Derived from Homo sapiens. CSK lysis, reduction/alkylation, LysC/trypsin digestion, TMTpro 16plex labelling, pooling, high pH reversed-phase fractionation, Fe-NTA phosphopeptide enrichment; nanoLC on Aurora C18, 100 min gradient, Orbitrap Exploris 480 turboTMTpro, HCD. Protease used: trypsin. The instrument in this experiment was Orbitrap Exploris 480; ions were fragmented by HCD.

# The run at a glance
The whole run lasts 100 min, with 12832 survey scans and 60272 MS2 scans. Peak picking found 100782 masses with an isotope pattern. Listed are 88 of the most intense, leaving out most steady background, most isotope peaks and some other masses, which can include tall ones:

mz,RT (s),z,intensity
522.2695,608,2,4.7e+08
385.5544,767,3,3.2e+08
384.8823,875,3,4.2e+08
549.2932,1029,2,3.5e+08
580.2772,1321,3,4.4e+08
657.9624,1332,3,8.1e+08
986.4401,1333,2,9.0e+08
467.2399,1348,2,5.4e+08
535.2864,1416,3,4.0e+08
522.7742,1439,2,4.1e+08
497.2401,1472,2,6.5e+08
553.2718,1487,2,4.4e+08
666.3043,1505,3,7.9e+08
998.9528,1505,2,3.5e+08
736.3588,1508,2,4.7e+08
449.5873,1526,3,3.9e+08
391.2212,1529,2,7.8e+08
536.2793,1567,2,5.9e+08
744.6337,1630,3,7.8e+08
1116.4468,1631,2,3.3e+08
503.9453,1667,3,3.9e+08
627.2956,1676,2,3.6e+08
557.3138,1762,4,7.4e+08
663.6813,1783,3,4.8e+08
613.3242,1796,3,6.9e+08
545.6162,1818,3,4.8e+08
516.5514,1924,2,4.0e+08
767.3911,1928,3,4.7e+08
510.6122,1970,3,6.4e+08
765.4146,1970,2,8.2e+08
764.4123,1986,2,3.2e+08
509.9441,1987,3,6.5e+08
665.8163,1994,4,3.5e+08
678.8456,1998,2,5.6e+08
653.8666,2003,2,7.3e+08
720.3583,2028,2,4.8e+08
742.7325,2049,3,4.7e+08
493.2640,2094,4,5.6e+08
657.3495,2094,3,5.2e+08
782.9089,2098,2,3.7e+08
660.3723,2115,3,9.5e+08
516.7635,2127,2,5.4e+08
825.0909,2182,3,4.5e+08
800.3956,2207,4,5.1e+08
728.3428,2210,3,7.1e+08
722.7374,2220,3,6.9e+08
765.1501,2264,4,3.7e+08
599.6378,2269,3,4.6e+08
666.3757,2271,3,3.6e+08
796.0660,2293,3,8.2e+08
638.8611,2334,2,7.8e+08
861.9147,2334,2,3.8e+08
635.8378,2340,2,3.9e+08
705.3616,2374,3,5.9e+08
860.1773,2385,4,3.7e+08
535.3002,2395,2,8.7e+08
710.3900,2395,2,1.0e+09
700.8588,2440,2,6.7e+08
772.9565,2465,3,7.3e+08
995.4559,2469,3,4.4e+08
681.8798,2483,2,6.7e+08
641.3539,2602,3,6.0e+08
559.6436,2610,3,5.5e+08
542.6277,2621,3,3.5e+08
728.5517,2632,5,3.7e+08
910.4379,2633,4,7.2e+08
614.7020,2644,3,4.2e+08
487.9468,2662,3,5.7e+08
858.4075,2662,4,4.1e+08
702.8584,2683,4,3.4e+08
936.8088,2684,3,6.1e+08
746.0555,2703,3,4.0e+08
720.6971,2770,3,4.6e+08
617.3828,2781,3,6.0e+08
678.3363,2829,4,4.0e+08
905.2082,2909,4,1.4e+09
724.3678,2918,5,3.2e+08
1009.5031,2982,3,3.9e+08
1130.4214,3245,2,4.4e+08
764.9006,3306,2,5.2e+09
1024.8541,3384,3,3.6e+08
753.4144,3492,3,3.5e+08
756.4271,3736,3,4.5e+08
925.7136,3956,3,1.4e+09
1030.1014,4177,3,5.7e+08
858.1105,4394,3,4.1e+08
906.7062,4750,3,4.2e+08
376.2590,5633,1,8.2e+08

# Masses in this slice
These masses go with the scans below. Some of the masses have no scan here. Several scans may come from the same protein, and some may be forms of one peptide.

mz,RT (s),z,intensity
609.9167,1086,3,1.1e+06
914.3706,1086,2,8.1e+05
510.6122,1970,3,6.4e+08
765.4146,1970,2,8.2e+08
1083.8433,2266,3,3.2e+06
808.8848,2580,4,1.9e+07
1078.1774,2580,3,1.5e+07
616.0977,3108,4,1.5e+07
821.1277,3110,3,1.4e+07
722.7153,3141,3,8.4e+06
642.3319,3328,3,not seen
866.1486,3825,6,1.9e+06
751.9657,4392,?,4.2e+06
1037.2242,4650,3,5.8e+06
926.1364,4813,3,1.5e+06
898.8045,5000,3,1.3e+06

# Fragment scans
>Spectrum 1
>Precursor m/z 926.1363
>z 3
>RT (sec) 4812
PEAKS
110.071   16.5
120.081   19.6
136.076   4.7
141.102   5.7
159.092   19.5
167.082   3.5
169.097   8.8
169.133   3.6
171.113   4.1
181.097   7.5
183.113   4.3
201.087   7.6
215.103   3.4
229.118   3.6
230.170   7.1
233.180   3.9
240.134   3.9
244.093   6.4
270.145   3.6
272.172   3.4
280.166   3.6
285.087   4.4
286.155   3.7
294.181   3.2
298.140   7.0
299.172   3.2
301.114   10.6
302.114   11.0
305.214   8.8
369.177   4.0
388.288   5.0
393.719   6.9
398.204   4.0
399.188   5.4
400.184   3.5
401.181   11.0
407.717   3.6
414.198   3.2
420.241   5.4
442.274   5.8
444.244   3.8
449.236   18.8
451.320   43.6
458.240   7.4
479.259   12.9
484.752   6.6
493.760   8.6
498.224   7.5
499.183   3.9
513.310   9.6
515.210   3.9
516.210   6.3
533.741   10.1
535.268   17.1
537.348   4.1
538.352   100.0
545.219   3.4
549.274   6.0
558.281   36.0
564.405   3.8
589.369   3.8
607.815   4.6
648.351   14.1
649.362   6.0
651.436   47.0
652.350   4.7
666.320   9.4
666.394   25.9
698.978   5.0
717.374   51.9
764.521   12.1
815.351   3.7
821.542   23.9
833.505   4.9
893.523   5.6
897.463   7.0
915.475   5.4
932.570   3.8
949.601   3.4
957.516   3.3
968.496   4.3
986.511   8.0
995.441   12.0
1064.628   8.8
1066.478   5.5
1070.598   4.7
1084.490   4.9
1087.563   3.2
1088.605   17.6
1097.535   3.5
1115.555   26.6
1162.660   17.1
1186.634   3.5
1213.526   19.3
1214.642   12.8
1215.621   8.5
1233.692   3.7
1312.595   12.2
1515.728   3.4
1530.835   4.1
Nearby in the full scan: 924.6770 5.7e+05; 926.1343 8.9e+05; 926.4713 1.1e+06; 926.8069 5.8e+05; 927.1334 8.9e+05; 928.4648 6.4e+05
Candidates, best first:
- [TMTpro]-DDLS[Phospho]PTAEVWDVDQGLISK[TMTpro] (confidence 0.99)
Peak assignments:
mz,ion
451.32,y1
538.35,y2
651.44,y3
764.52,y4
821.54,y5
949.60,y6
1064.63,y7
420.24,b1
535.27,b2
648.35,b3
815.35,b4
1084.49,b7
1213.53,b8
1312.60,b9
932.57,y6-NH3
717.37,b4-H3PO4
915.48,b6-H3PO4
995.44,b6-H2O
986.51,b7-H3PO4
1066.48,b7-H2O
1115.56,b8-H3PO4
1515.73,b11-H3PO4
171.11,internal GL
201.09,internal AE
215.10,internal DV
229.12,internal DL
244.09,internal DQ
270.15,internal PTA
286.16,internal VW
299.17,internal QGL
301.11,internal DQG
302.11,internal WD
399.19,internal PTAE
400.18,internal VDQG
401.18,internal VWD
414.20,internal DQGL
516.21,internal WDVD
159.09,imm. W
305.21,cleaved tag

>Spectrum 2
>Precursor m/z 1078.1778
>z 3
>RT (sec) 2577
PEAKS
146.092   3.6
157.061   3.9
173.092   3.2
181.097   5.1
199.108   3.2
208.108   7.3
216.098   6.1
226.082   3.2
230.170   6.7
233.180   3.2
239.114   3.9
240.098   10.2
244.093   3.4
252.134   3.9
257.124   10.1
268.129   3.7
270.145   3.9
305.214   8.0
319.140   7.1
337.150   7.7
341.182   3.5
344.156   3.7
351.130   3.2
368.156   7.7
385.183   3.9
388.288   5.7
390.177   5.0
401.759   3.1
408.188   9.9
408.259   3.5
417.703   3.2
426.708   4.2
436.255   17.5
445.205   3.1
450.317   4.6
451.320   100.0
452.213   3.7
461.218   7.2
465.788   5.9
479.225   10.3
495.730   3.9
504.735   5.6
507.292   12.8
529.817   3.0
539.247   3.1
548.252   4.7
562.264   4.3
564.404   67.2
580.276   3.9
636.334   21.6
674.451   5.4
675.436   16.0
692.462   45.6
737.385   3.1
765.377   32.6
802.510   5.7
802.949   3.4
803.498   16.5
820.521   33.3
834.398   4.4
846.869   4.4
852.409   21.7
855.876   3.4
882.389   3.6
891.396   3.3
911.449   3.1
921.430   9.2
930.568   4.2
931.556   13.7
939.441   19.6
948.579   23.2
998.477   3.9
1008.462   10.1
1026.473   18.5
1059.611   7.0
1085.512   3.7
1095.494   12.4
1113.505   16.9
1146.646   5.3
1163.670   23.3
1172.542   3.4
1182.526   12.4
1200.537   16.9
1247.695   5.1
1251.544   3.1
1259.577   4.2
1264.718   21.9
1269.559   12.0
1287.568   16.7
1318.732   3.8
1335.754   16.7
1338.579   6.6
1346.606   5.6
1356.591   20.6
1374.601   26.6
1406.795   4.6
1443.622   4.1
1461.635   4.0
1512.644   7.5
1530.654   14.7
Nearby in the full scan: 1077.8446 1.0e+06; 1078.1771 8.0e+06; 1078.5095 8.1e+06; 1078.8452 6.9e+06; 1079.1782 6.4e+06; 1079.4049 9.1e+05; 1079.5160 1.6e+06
Candidates, best first:
- [TMTpro]-MAEESSSSSSSSS[Phospho]PTAATSQQQQLK[TMTpro] (confidence 0.95)
Peak assignments:
mz,ion
451.32,y1
564.40,y2
692.46,y3
820.52,y4
948.58,y5
1163.67,y7
1264.72,y8
1335.75,y9
1406.80,y10
802.95,y12++
436.26,b1
507.29,b2
636.33,b3
765.38,b4
852.41,b5
939.44,b6
1026.47,b7
1113.51,b8
1200.54,b9
1287.57,b10
1374.60,b11
1461.64,b12
674.45,y3-H2O
675.44,y3-NH3
802.51,y4-H2O
803.50,y4-NH3
931.56,y5-NH3
1059.61,y6-NH3
1146.65,y7-NH3
1247.70,y8-NH3
1318.73,y9-NH3
834.40,b5-H2O
921.43,b6-H2O
1008.46,b7-H2O
1095.49,b8-H2O
1182.53,b9-H2O
1269.56,b10-H2O
1356.59,b11-H2O
1443.62,b12-H2O
1530.65,b13-H3PO4
408.26,a1
737.39,a4
911.45,a6
998.48,a7
1085.51,a8
1172.54,a9
1259.58,a10
1346.61,a11
173.09,internal TA
181.10,internal PT-H2O
199.11,internal PT
216.10,internal SQ
252.13,internal PTA-H2O
257.12,internal QQ
270.15,internal PTA
341.18,internal PTAA
344.16,internal SQQ
385.18,internal QQQ
445.21,internal TSQQ
305.21,cleaved tag

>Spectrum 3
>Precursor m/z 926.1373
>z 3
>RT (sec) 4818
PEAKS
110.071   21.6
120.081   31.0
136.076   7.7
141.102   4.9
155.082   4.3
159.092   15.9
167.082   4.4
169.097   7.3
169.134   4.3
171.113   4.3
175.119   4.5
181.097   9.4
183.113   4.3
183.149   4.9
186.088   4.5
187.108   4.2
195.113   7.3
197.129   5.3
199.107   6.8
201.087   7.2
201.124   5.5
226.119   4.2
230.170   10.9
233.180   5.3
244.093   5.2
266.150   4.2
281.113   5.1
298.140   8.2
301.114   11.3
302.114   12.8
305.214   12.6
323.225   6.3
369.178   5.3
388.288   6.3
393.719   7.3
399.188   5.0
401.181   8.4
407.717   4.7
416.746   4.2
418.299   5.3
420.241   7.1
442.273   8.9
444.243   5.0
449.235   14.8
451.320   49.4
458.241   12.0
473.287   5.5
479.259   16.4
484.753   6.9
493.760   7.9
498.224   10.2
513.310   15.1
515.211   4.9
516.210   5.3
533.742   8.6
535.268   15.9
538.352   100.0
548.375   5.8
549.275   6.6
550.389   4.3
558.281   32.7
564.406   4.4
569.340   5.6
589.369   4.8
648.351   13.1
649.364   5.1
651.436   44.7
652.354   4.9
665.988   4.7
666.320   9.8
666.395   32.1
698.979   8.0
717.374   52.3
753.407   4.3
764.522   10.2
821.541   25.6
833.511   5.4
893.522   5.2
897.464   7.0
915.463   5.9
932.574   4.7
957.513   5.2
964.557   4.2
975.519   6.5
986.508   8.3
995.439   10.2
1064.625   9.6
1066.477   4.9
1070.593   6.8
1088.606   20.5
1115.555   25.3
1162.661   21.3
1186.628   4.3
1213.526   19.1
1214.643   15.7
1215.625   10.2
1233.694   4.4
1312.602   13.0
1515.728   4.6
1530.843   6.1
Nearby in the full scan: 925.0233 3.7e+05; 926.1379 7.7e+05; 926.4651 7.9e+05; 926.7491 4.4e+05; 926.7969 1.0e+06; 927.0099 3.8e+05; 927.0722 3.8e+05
Same precursor as scan 1 and at about the same time. Shared peaks include scan 1's b8, b9, y1, y2, y3, y4, y5 and y7.
Candidates, best first:
- [TMTpro]-DDLS[Phospho]PTAEVWDVDQGLISK[TMTpro] (confidence 0.99)
Peak assignments:
mz,ion
451.32,y1
538.35,y2
651.44,y3
764.52,y4
821.54,y5
1064.63,y7
420.24,b1
535.27,b2
648.35,b3
1213.53,b8
1312.60,b9
932.57,y6-NH3
717.37,b4-H3PO4
995.44,b6-H2O
986.51,b7-H3PO4
1066.48,b7-H2O
1115.56,b8-H3PO4
1515.73,b11-H3PO4
171.11,internal GL
181.10,internal PT-H2O
183.11,internal IS-H2O
186.09,internal QG
199.11,internal PT
201.09,internal AE
201.12,internal IS
244.09,internal DQ
301.11,internal DQG
302.11,internal WD
399.19,internal PTAE
401.18,internal VWD
516.21,internal WDVD
159.09,imm. W
305.21,cleaved tag

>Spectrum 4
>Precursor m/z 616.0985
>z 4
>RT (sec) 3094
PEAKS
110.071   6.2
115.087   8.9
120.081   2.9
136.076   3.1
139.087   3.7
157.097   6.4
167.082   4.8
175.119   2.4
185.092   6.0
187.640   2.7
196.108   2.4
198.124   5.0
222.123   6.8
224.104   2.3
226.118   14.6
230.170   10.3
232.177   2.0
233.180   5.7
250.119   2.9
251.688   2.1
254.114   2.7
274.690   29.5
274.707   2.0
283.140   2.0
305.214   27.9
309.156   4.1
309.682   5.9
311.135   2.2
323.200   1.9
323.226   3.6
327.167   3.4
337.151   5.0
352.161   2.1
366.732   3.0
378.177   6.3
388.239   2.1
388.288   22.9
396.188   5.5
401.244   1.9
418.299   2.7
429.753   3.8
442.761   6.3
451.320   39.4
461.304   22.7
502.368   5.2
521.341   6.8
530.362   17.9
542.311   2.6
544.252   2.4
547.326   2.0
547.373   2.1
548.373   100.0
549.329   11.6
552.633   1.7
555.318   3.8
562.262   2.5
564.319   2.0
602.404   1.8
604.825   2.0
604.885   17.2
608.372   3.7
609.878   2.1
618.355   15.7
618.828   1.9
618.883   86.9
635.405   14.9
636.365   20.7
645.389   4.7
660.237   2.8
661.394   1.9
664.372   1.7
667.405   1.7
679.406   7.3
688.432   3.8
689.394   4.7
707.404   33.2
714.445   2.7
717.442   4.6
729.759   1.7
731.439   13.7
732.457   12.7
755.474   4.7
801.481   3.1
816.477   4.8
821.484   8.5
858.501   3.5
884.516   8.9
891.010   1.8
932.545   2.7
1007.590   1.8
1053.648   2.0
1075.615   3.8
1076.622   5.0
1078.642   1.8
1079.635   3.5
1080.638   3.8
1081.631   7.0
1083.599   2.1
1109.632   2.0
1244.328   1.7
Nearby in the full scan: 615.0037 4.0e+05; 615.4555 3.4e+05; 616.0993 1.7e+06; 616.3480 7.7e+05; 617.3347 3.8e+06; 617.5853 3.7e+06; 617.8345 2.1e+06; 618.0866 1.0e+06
Candidates, best first:
- [TMTpro]-PFSAPK[TMTpro]PQTS[Phospho]PSPK[TMTpro] (confidence 0.95)
Peak assignments:
mz,ion
451.32,y1
548.37,y2
274.69,y2++
635.41,y3
732.46,y4
366.73,y4++
636.37,b3
707.40,b4
618.88,b6++
667.41,b7++
731.44,b8++
530.36,y2-H2O
714.45,y4-H2O
801.48,y5-H3PO4
401.24,y5-H3PO4++
564.32,y8-H3PO4++
618.36,b3-H2O
689.39,b4-H2O
609.88,b6-H2O++
816.48,b10-H3PO4++
521.34,a2
608.37,a3
679.41,a4
157.10,internal PS-CO
167.08,internal PS-H2O
185.09,internal PS
198.12,internal PQ-CO
226.12,internal PQ
309.16,internal PQT-H2O
327.17,internal PQT
688.43,internal SAPK[TMTpro]
755.47,internal PK[TMTpro]PQ
120.08,imm. F
305.21,cleaved tag

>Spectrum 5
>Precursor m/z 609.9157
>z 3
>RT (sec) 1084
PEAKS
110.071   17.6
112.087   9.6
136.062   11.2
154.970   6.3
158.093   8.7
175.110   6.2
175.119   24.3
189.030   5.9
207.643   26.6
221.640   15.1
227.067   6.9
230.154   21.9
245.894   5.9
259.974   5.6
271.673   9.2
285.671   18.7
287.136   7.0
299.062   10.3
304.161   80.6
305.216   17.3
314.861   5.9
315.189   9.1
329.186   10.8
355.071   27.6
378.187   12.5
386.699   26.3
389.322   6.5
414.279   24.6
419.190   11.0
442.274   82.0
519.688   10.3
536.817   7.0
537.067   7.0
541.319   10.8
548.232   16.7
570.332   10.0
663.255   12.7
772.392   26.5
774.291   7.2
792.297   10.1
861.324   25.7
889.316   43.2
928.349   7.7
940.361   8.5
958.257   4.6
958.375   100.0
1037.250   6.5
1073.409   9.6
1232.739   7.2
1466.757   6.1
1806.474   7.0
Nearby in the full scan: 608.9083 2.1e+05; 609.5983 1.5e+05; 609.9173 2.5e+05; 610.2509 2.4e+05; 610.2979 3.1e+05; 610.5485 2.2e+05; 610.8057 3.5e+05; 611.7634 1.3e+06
Candidates, best first:
- [TMTpro]-HQSDPS[Phospho]EDEDER (confidence 0.99)
Peak assignments:
mz,ion
175.12,y1
304.16,y2
419.19,y3
548.23,y4
663.26,y5
792.30,y6
442.27,b1
221.64,b1++
570.33,b2
285.67,b2++
329.19,b3++
772.39,b4
386.70,b4++
158.09,y1-NH3
287.14,y2-NH3
774.29,y6-H2O
861.32,y7-H3PO4
958.38,y8-H3PO4
1073.41,y9-H3PO4
378.19,b4-NH3++
414.28,a1
110.07,imm. H
112.09,imm. R-NH3
305.22,cleaved tag

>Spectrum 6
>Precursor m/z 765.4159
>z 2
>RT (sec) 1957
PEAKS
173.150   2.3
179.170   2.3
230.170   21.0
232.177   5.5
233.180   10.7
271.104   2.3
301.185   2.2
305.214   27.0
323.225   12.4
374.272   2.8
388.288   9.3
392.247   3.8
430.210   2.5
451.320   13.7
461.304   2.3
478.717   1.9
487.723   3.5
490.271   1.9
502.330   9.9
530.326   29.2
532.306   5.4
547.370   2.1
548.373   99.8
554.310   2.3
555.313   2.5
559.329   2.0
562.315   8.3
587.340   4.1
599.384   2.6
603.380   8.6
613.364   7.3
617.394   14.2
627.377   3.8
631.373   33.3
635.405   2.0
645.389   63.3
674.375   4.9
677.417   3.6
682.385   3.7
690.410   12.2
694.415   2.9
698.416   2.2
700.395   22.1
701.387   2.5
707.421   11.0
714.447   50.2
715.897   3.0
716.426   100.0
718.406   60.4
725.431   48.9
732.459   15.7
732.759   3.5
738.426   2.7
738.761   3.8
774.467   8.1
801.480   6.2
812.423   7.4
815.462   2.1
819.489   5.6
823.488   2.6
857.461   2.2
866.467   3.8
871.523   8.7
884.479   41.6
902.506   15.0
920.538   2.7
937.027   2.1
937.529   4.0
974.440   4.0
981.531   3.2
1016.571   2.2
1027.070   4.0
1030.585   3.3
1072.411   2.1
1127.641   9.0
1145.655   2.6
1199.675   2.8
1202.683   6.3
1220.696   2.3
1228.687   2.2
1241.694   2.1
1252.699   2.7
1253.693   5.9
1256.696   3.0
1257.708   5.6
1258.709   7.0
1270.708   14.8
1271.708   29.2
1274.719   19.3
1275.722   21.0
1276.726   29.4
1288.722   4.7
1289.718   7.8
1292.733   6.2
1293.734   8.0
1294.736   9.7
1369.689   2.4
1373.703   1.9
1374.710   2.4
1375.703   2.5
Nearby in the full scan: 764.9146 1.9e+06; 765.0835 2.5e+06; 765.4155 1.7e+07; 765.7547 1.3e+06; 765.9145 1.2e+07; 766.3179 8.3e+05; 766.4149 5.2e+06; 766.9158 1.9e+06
Candidates, best first:
- [TMTpro]-PQTSPS[Phospho]PK[TMTpro] (confidence 0.99)
Peak assignments:
mz,ion
451.32,y1
548.37,y2
812.42,y4
530.33,b2
631.37,b3
718.41,b4
815.46,b5
617.39,y3-H3PO4
714.45,y4-H3PO4
801.48,y5-H3PO4
1030.59,y7-H3PO4
613.36,b3-H2O
700.40,b4-H2O
884.48,b6-H3PO4
981.53,b7-H3PO4
374.27,a1
502.33,a2
603.38,a3
690.41,a4
716.43,precursor-H3PO4++
305.21,cleaved tag

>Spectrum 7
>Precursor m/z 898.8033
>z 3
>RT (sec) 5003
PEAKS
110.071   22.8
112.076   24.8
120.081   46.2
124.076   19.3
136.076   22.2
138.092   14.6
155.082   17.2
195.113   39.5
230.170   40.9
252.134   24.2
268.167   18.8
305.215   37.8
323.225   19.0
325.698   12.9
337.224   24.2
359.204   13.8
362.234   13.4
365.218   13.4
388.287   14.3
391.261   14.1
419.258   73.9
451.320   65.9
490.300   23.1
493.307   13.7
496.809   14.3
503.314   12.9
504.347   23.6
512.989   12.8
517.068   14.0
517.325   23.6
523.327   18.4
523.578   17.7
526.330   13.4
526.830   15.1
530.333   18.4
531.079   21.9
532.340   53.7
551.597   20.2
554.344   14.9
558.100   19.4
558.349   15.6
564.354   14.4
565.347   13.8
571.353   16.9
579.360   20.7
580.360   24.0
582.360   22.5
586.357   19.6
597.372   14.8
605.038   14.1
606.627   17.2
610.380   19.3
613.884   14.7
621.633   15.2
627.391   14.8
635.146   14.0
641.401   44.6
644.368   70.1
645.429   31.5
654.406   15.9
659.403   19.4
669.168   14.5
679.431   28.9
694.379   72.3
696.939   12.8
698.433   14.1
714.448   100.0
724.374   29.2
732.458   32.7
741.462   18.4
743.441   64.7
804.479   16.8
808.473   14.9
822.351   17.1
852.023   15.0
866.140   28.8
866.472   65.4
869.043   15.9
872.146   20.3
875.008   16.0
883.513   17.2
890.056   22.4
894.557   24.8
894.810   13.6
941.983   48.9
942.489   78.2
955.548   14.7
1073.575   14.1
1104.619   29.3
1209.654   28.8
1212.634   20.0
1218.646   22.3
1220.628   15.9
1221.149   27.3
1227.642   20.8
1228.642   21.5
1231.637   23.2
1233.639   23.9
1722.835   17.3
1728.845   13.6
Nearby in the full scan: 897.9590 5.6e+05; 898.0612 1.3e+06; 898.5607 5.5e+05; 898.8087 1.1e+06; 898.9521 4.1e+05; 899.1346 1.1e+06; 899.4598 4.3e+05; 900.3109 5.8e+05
Candidates, best first:
- [TMTpro]-NIIS[Phospho]PPWDFREFEVEK[TMTpro] (confidence 0.99)
Peak assignments:
mz,ion
451.32,y1
580.36,y2
679.43,y3
808.47,y4
955.55,y5
694.38,y8++
941.98,y12++
419.26,b1
532.34,b2
645.43,b3
714.45,b4-H3PO4
1209.65,b8-H3PO4
1722.84,b11-NH3
391.26,a1
504.35,a2
866.14,precursor-H3PO4+++
120.08,imm. F
305.22,cleaved tag
866.47,precursor-H3PO4+++ isotope
942.49,y12++ isotope

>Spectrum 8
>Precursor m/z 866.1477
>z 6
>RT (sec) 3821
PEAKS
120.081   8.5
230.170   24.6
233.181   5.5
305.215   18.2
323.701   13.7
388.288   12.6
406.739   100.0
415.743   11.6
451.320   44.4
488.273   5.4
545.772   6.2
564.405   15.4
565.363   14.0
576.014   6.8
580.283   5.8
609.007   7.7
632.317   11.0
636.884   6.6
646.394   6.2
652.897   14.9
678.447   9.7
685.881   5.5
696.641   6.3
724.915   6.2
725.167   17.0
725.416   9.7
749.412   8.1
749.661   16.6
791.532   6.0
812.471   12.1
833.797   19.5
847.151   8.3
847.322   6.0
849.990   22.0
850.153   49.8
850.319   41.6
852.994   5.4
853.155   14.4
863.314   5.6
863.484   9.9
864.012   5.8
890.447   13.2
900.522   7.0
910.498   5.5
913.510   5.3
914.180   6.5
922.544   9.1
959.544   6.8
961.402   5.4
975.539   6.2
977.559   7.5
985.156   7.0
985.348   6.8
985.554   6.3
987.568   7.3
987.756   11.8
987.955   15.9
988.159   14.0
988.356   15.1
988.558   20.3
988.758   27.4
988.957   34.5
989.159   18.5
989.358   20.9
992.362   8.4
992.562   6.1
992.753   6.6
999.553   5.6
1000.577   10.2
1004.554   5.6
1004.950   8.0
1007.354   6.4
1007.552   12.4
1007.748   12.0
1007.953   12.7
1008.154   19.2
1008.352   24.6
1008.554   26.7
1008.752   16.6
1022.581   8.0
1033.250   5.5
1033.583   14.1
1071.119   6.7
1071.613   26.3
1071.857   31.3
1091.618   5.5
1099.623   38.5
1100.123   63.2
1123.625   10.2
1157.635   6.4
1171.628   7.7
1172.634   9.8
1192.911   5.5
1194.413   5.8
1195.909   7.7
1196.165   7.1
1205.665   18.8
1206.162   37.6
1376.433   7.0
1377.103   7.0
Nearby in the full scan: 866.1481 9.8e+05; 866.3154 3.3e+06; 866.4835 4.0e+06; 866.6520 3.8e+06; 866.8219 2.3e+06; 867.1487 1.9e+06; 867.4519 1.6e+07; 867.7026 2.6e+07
Candidates, best first:
- [TMTpro]-QGRPS[Phospho]PTSPVK[TMTpro]PSSPASK[TMTpro]PDGPAELPLTDREVEILNK[TMTpro] (confidence 0.75)
- [TMTpro]-QGRPSPTS[Phospho]PVK[TMTpro]PSSPASK[TMTpro]PDGPAELPLTDREVEILNK[TMTpro] (confidence 0.10)
- something unlisted (confidence 0.15)
Peak assignments (best match):
mz,ion
451.32,y1
565.36,y2
678.45,y3
791.53,y4
652.90,y8++
922.54,y13++
1022.58,y15++
1071.12,y16++
1099.62,y17++
1205.67,y19++
1033.25,y23+++
1123.63,y26+++
646.39,b3
323.70,b3++
1004.55,b13++
812.47,b5-H3PO4
406.74,b5-H3PO4++
545.77,b7-H2O++
863.31,precursor-NH3^6
305.22,cleaved tag
863.48,precursor-NH3^6 isotope
1033.58,y23+++ isotope
1100.12,y17++ isotope
1206.16,y19++ isotope

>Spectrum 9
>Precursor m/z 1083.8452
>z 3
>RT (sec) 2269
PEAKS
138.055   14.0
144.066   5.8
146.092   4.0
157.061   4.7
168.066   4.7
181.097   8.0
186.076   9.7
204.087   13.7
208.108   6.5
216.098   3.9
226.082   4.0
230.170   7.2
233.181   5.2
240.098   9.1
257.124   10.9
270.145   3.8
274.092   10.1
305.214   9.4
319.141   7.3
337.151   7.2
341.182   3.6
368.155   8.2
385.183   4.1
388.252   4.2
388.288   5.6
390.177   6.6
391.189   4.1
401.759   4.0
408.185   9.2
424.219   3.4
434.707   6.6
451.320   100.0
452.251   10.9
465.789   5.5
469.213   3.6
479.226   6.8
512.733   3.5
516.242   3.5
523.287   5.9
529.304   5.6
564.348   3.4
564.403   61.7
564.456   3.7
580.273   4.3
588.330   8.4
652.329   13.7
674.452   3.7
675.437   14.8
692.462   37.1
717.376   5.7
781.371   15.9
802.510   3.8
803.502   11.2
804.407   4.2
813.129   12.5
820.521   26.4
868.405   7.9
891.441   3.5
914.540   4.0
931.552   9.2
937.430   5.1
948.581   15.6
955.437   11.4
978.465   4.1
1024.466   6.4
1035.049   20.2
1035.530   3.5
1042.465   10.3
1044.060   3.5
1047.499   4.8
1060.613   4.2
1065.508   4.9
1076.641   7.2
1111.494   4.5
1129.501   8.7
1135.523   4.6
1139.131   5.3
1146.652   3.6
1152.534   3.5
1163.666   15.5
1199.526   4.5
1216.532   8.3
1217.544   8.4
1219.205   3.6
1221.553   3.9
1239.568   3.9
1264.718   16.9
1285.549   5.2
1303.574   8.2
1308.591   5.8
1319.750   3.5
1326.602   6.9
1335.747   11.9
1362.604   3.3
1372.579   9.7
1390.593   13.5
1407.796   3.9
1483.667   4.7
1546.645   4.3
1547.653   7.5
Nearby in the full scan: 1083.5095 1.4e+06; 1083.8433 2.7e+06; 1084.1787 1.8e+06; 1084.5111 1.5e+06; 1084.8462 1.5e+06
Candidates, best first:
- [TMTpro]-M[Oxidation]AEESSSSSSSSS[Phospho]PTAATSQQQQLK[TMTpro] isolated at M+1 (confidence 0.80)
- [TMTpro]-M[Oxidation]AEESSSSSSSS[Phospho]SPTAATSQQQQLK[TMTpro] isolated at M+1 (confidence 0.10)
Peak assignments (best match):
mz,ion
451.32,y1
564.40,y2
692.46,y3
820.52,y4
948.58,y5
1076.64,y6
1163.67,y7
1264.72,y8
1335.75,y9
452.25,b1
523.29,b2
652.33,b3
781.37,b4
868.41,b5
955.44,b6
1042.47,b7
1129.50,b8
1216.53,b9
1303.57,b10
1390.59,b11
674.45,y3-H2O
675.44,y3-NH3
802.51,y4-H2O
803.50,y4-NH3
931.55,y5-NH3
1146.65,y7-NH3
588.33,b3-CH4SO
717.38,b4-CH4SO
804.41,b5-CH4SO
891.44,b6-CH4SO
937.43,b6-H2O
978.47,b7-CH4SO
1024.47,b7-H2O
1065.51,b8-CH4SO
1111.49,b8-H2O
1152.53,b9-CH4SO
1239.57,b10-CH4SO
1285.55,b10-H2O
1326.60,b11-CH4SO
1372.58,b11-H2O
1546.65,b13-H3PO4
1362.60,a11
216.10,internal SQ
257.12,internal QQ
270.15,internal PTA
341.18,internal PTAA
385.18,internal QQQ
305.21,cleaved tag
1217.54,b9 isotope
1547.65,b13-H3PO4 isotope

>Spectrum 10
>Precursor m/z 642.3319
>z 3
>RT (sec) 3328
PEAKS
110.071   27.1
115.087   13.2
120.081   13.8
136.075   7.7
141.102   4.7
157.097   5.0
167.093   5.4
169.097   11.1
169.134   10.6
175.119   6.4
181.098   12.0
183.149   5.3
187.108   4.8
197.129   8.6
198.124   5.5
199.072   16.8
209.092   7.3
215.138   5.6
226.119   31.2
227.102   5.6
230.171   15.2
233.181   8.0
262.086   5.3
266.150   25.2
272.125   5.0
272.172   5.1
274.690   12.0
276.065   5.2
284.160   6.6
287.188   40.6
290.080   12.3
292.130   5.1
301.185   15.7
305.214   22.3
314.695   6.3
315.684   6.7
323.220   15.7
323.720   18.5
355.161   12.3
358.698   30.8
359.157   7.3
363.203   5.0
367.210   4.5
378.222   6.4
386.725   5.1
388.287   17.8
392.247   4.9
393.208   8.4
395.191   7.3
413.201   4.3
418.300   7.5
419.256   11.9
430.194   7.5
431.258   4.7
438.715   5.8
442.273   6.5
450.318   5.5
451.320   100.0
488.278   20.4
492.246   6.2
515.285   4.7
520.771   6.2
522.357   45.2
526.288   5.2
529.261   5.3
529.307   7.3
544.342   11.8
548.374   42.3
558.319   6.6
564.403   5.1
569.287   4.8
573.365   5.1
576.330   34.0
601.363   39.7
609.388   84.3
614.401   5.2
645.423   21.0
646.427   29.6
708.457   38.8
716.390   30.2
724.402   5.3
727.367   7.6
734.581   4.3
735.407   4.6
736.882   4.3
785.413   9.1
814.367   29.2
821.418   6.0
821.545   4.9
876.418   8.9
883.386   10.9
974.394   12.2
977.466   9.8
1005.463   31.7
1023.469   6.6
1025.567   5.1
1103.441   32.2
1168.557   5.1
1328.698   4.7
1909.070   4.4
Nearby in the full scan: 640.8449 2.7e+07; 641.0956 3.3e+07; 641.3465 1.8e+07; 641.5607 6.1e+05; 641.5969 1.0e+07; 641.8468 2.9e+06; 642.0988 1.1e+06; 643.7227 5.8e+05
Candidates, best first:
- [TMTpro]-NS[Phospho]LDC[Carbamidomethyl]EIVSAK[TMTpro] isolated at M+1 (confidence 0.99)
Peak assignments:
mz,ion
451.32,y1
522.36,y2
609.39,y3
708.46,y4
821.55,y5
419.26,b1
814.37,b4
974.39,b5
1103.44,b6
488.28,b2-H3PO4
601.36,b3-H3PO4
716.39,b4-H3PO4
876.42,b5-H3PO4
1005.46,b6-H3PO4
305.21,cleaved tag

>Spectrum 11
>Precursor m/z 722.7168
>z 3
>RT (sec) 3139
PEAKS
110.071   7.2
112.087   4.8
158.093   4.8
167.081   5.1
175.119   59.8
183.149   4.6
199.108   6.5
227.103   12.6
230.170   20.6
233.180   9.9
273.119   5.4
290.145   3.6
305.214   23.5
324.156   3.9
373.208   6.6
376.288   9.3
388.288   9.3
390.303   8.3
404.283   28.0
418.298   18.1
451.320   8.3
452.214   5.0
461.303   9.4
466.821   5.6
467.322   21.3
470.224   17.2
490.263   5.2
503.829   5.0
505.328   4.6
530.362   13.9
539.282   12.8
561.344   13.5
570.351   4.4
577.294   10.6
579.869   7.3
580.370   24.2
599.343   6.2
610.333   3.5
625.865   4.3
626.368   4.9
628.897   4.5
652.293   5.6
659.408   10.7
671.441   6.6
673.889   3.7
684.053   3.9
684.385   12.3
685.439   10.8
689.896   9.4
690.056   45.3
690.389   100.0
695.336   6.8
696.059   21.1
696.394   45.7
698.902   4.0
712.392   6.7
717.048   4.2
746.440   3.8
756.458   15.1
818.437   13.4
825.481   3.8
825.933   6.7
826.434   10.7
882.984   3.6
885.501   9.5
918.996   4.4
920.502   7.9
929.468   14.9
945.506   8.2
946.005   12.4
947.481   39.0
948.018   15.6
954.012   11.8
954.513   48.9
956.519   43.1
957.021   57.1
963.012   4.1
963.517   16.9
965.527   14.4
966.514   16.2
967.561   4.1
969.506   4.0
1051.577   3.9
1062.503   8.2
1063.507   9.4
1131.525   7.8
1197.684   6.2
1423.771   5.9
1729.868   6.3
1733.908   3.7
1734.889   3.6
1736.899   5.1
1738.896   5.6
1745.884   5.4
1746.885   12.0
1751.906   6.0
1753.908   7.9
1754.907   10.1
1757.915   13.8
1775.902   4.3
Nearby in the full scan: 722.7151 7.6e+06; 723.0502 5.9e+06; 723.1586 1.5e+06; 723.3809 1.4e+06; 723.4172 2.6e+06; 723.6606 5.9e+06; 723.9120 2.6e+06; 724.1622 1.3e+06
Candidates, best first:
- [TMTpro]-LSK[TMTpro]S[Phospho]DEQLSSLDR (confidence 0.98)
Peak assignments:
mz,ion
175.12,y1
290.15,y2
490.26,y4
577.29,y5
818.44,y7
947.48,y8
1062.50,y9
418.30,b1
505.33,b2
610.33,b5++
158.09,y1-NH3
273.12,y2-NH3
929.47,y8-H2O
1131.53,y10-H3PO4
825.93,y12-H3PO4++
503.83,b4-H3PO4++
561.34,b5-H3PO4++
625.87,b6-H3PO4++
689.90,b7-H3PO4++
746.44,b8-H3PO4++
1745.88,b10-H2O
1746.89,b10-NH3
390.30,a1
690.06,precursor-H3PO4+++
112.09,imm. R-NH3
305.21,cleaved tag
626.37,b6-H3PO4++ isotope
690.39,precursor-H3PO4+++ isotope
826.43,y12-H3PO4++ isotope
1063.51,y9 isotope

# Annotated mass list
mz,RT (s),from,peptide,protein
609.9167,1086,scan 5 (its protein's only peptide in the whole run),[TMTpro]-HQSDPS[Phospho]EDEDER,SGK3 (rests on one peptide)
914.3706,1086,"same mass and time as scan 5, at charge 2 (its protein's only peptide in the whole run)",[TMTpro]-HQSDPS[Phospho]EDEDER,SGK3 (rests on one peptide)
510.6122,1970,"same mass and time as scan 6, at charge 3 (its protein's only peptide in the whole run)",[TMTpro]-PQTSPS[Phospho]PK[TMTpro],CAP1 (rests on one peptide)
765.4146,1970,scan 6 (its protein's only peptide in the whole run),[TMTpro]-PQTSPS[Phospho]PK[TMTpro],CAP1 (rests on one peptide)
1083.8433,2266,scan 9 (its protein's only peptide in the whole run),[TMTpro]-M[Oxidation]AEESSSSSSSSS[Phospho]PTAATSQQQQLK[TMTpro] isolated at M+1 (site uncertain),CUL4B (rests on one peptide)
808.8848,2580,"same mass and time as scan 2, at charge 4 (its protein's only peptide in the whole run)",[TMTpro]-MAEESSSSSSSSS[Phospho]PTAATSQQQQLK[TMTpro],CUL4B (rests on one peptide)
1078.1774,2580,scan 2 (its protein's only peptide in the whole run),[TMTpro]-MAEESSSSSSSSS[Phospho]PTAATSQQQQLK[TMTpro],CUL4B (rests on one peptide)
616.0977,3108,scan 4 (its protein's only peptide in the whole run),[TMTpro]-PFSAPK[TMTpro]PQTS[Phospho]PSPK[TMTpro],CAP1 (rests on one peptide)
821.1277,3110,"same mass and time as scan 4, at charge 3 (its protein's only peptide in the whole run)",[TMTpro]-PFSAPK[TMTpro]PQTS[Phospho]PSPK[TMTpro],CAP1 (rests on one peptide)
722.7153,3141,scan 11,[TMTpro]-LSK[TMTpro]S[Phospho]DEQLSSLDR,RAPGEF1
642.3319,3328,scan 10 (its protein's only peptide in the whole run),[TMTpro]-NS[Phospho]LDC[Carbamidomethyl]EIVSAK[TMTpro] isolated at M+1,CAP1 (rests on one peptide)
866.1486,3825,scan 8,[TMTpro]-QGRPS[Phospho]PTSPVK[TMTpro]PSSPASK[TMTpro]PDGPAELPLTDREVEILNK[TMTpro] (site uncertain),RAPGEF1
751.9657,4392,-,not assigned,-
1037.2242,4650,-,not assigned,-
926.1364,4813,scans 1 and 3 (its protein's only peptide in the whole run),[TMTpro]-DDLS[Phospho]PTAEVWDVDQGLISK[TMTpro],STRN3 (rests on one peptide)
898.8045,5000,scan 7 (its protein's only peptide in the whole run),[TMTpro]-NIIS[Phospho]PPWDFREFEVEK[TMTpro],CDC16 (rests on one peptide)

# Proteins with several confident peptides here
- Scans 4, 6 and 10: 3 peptides of Adenylyl cyclase-associated protein 1 (CAP1, Q01518). These scans cover residues 299-312 and 423-433 of its 475 residues.
- Scans 8 and 11: 2 peptides of Rap guanine nucleotide exchange factor 1 (RAPGEF1, Q13905). These scans cover residues 210-246 and 357-369 of its 1077 residues.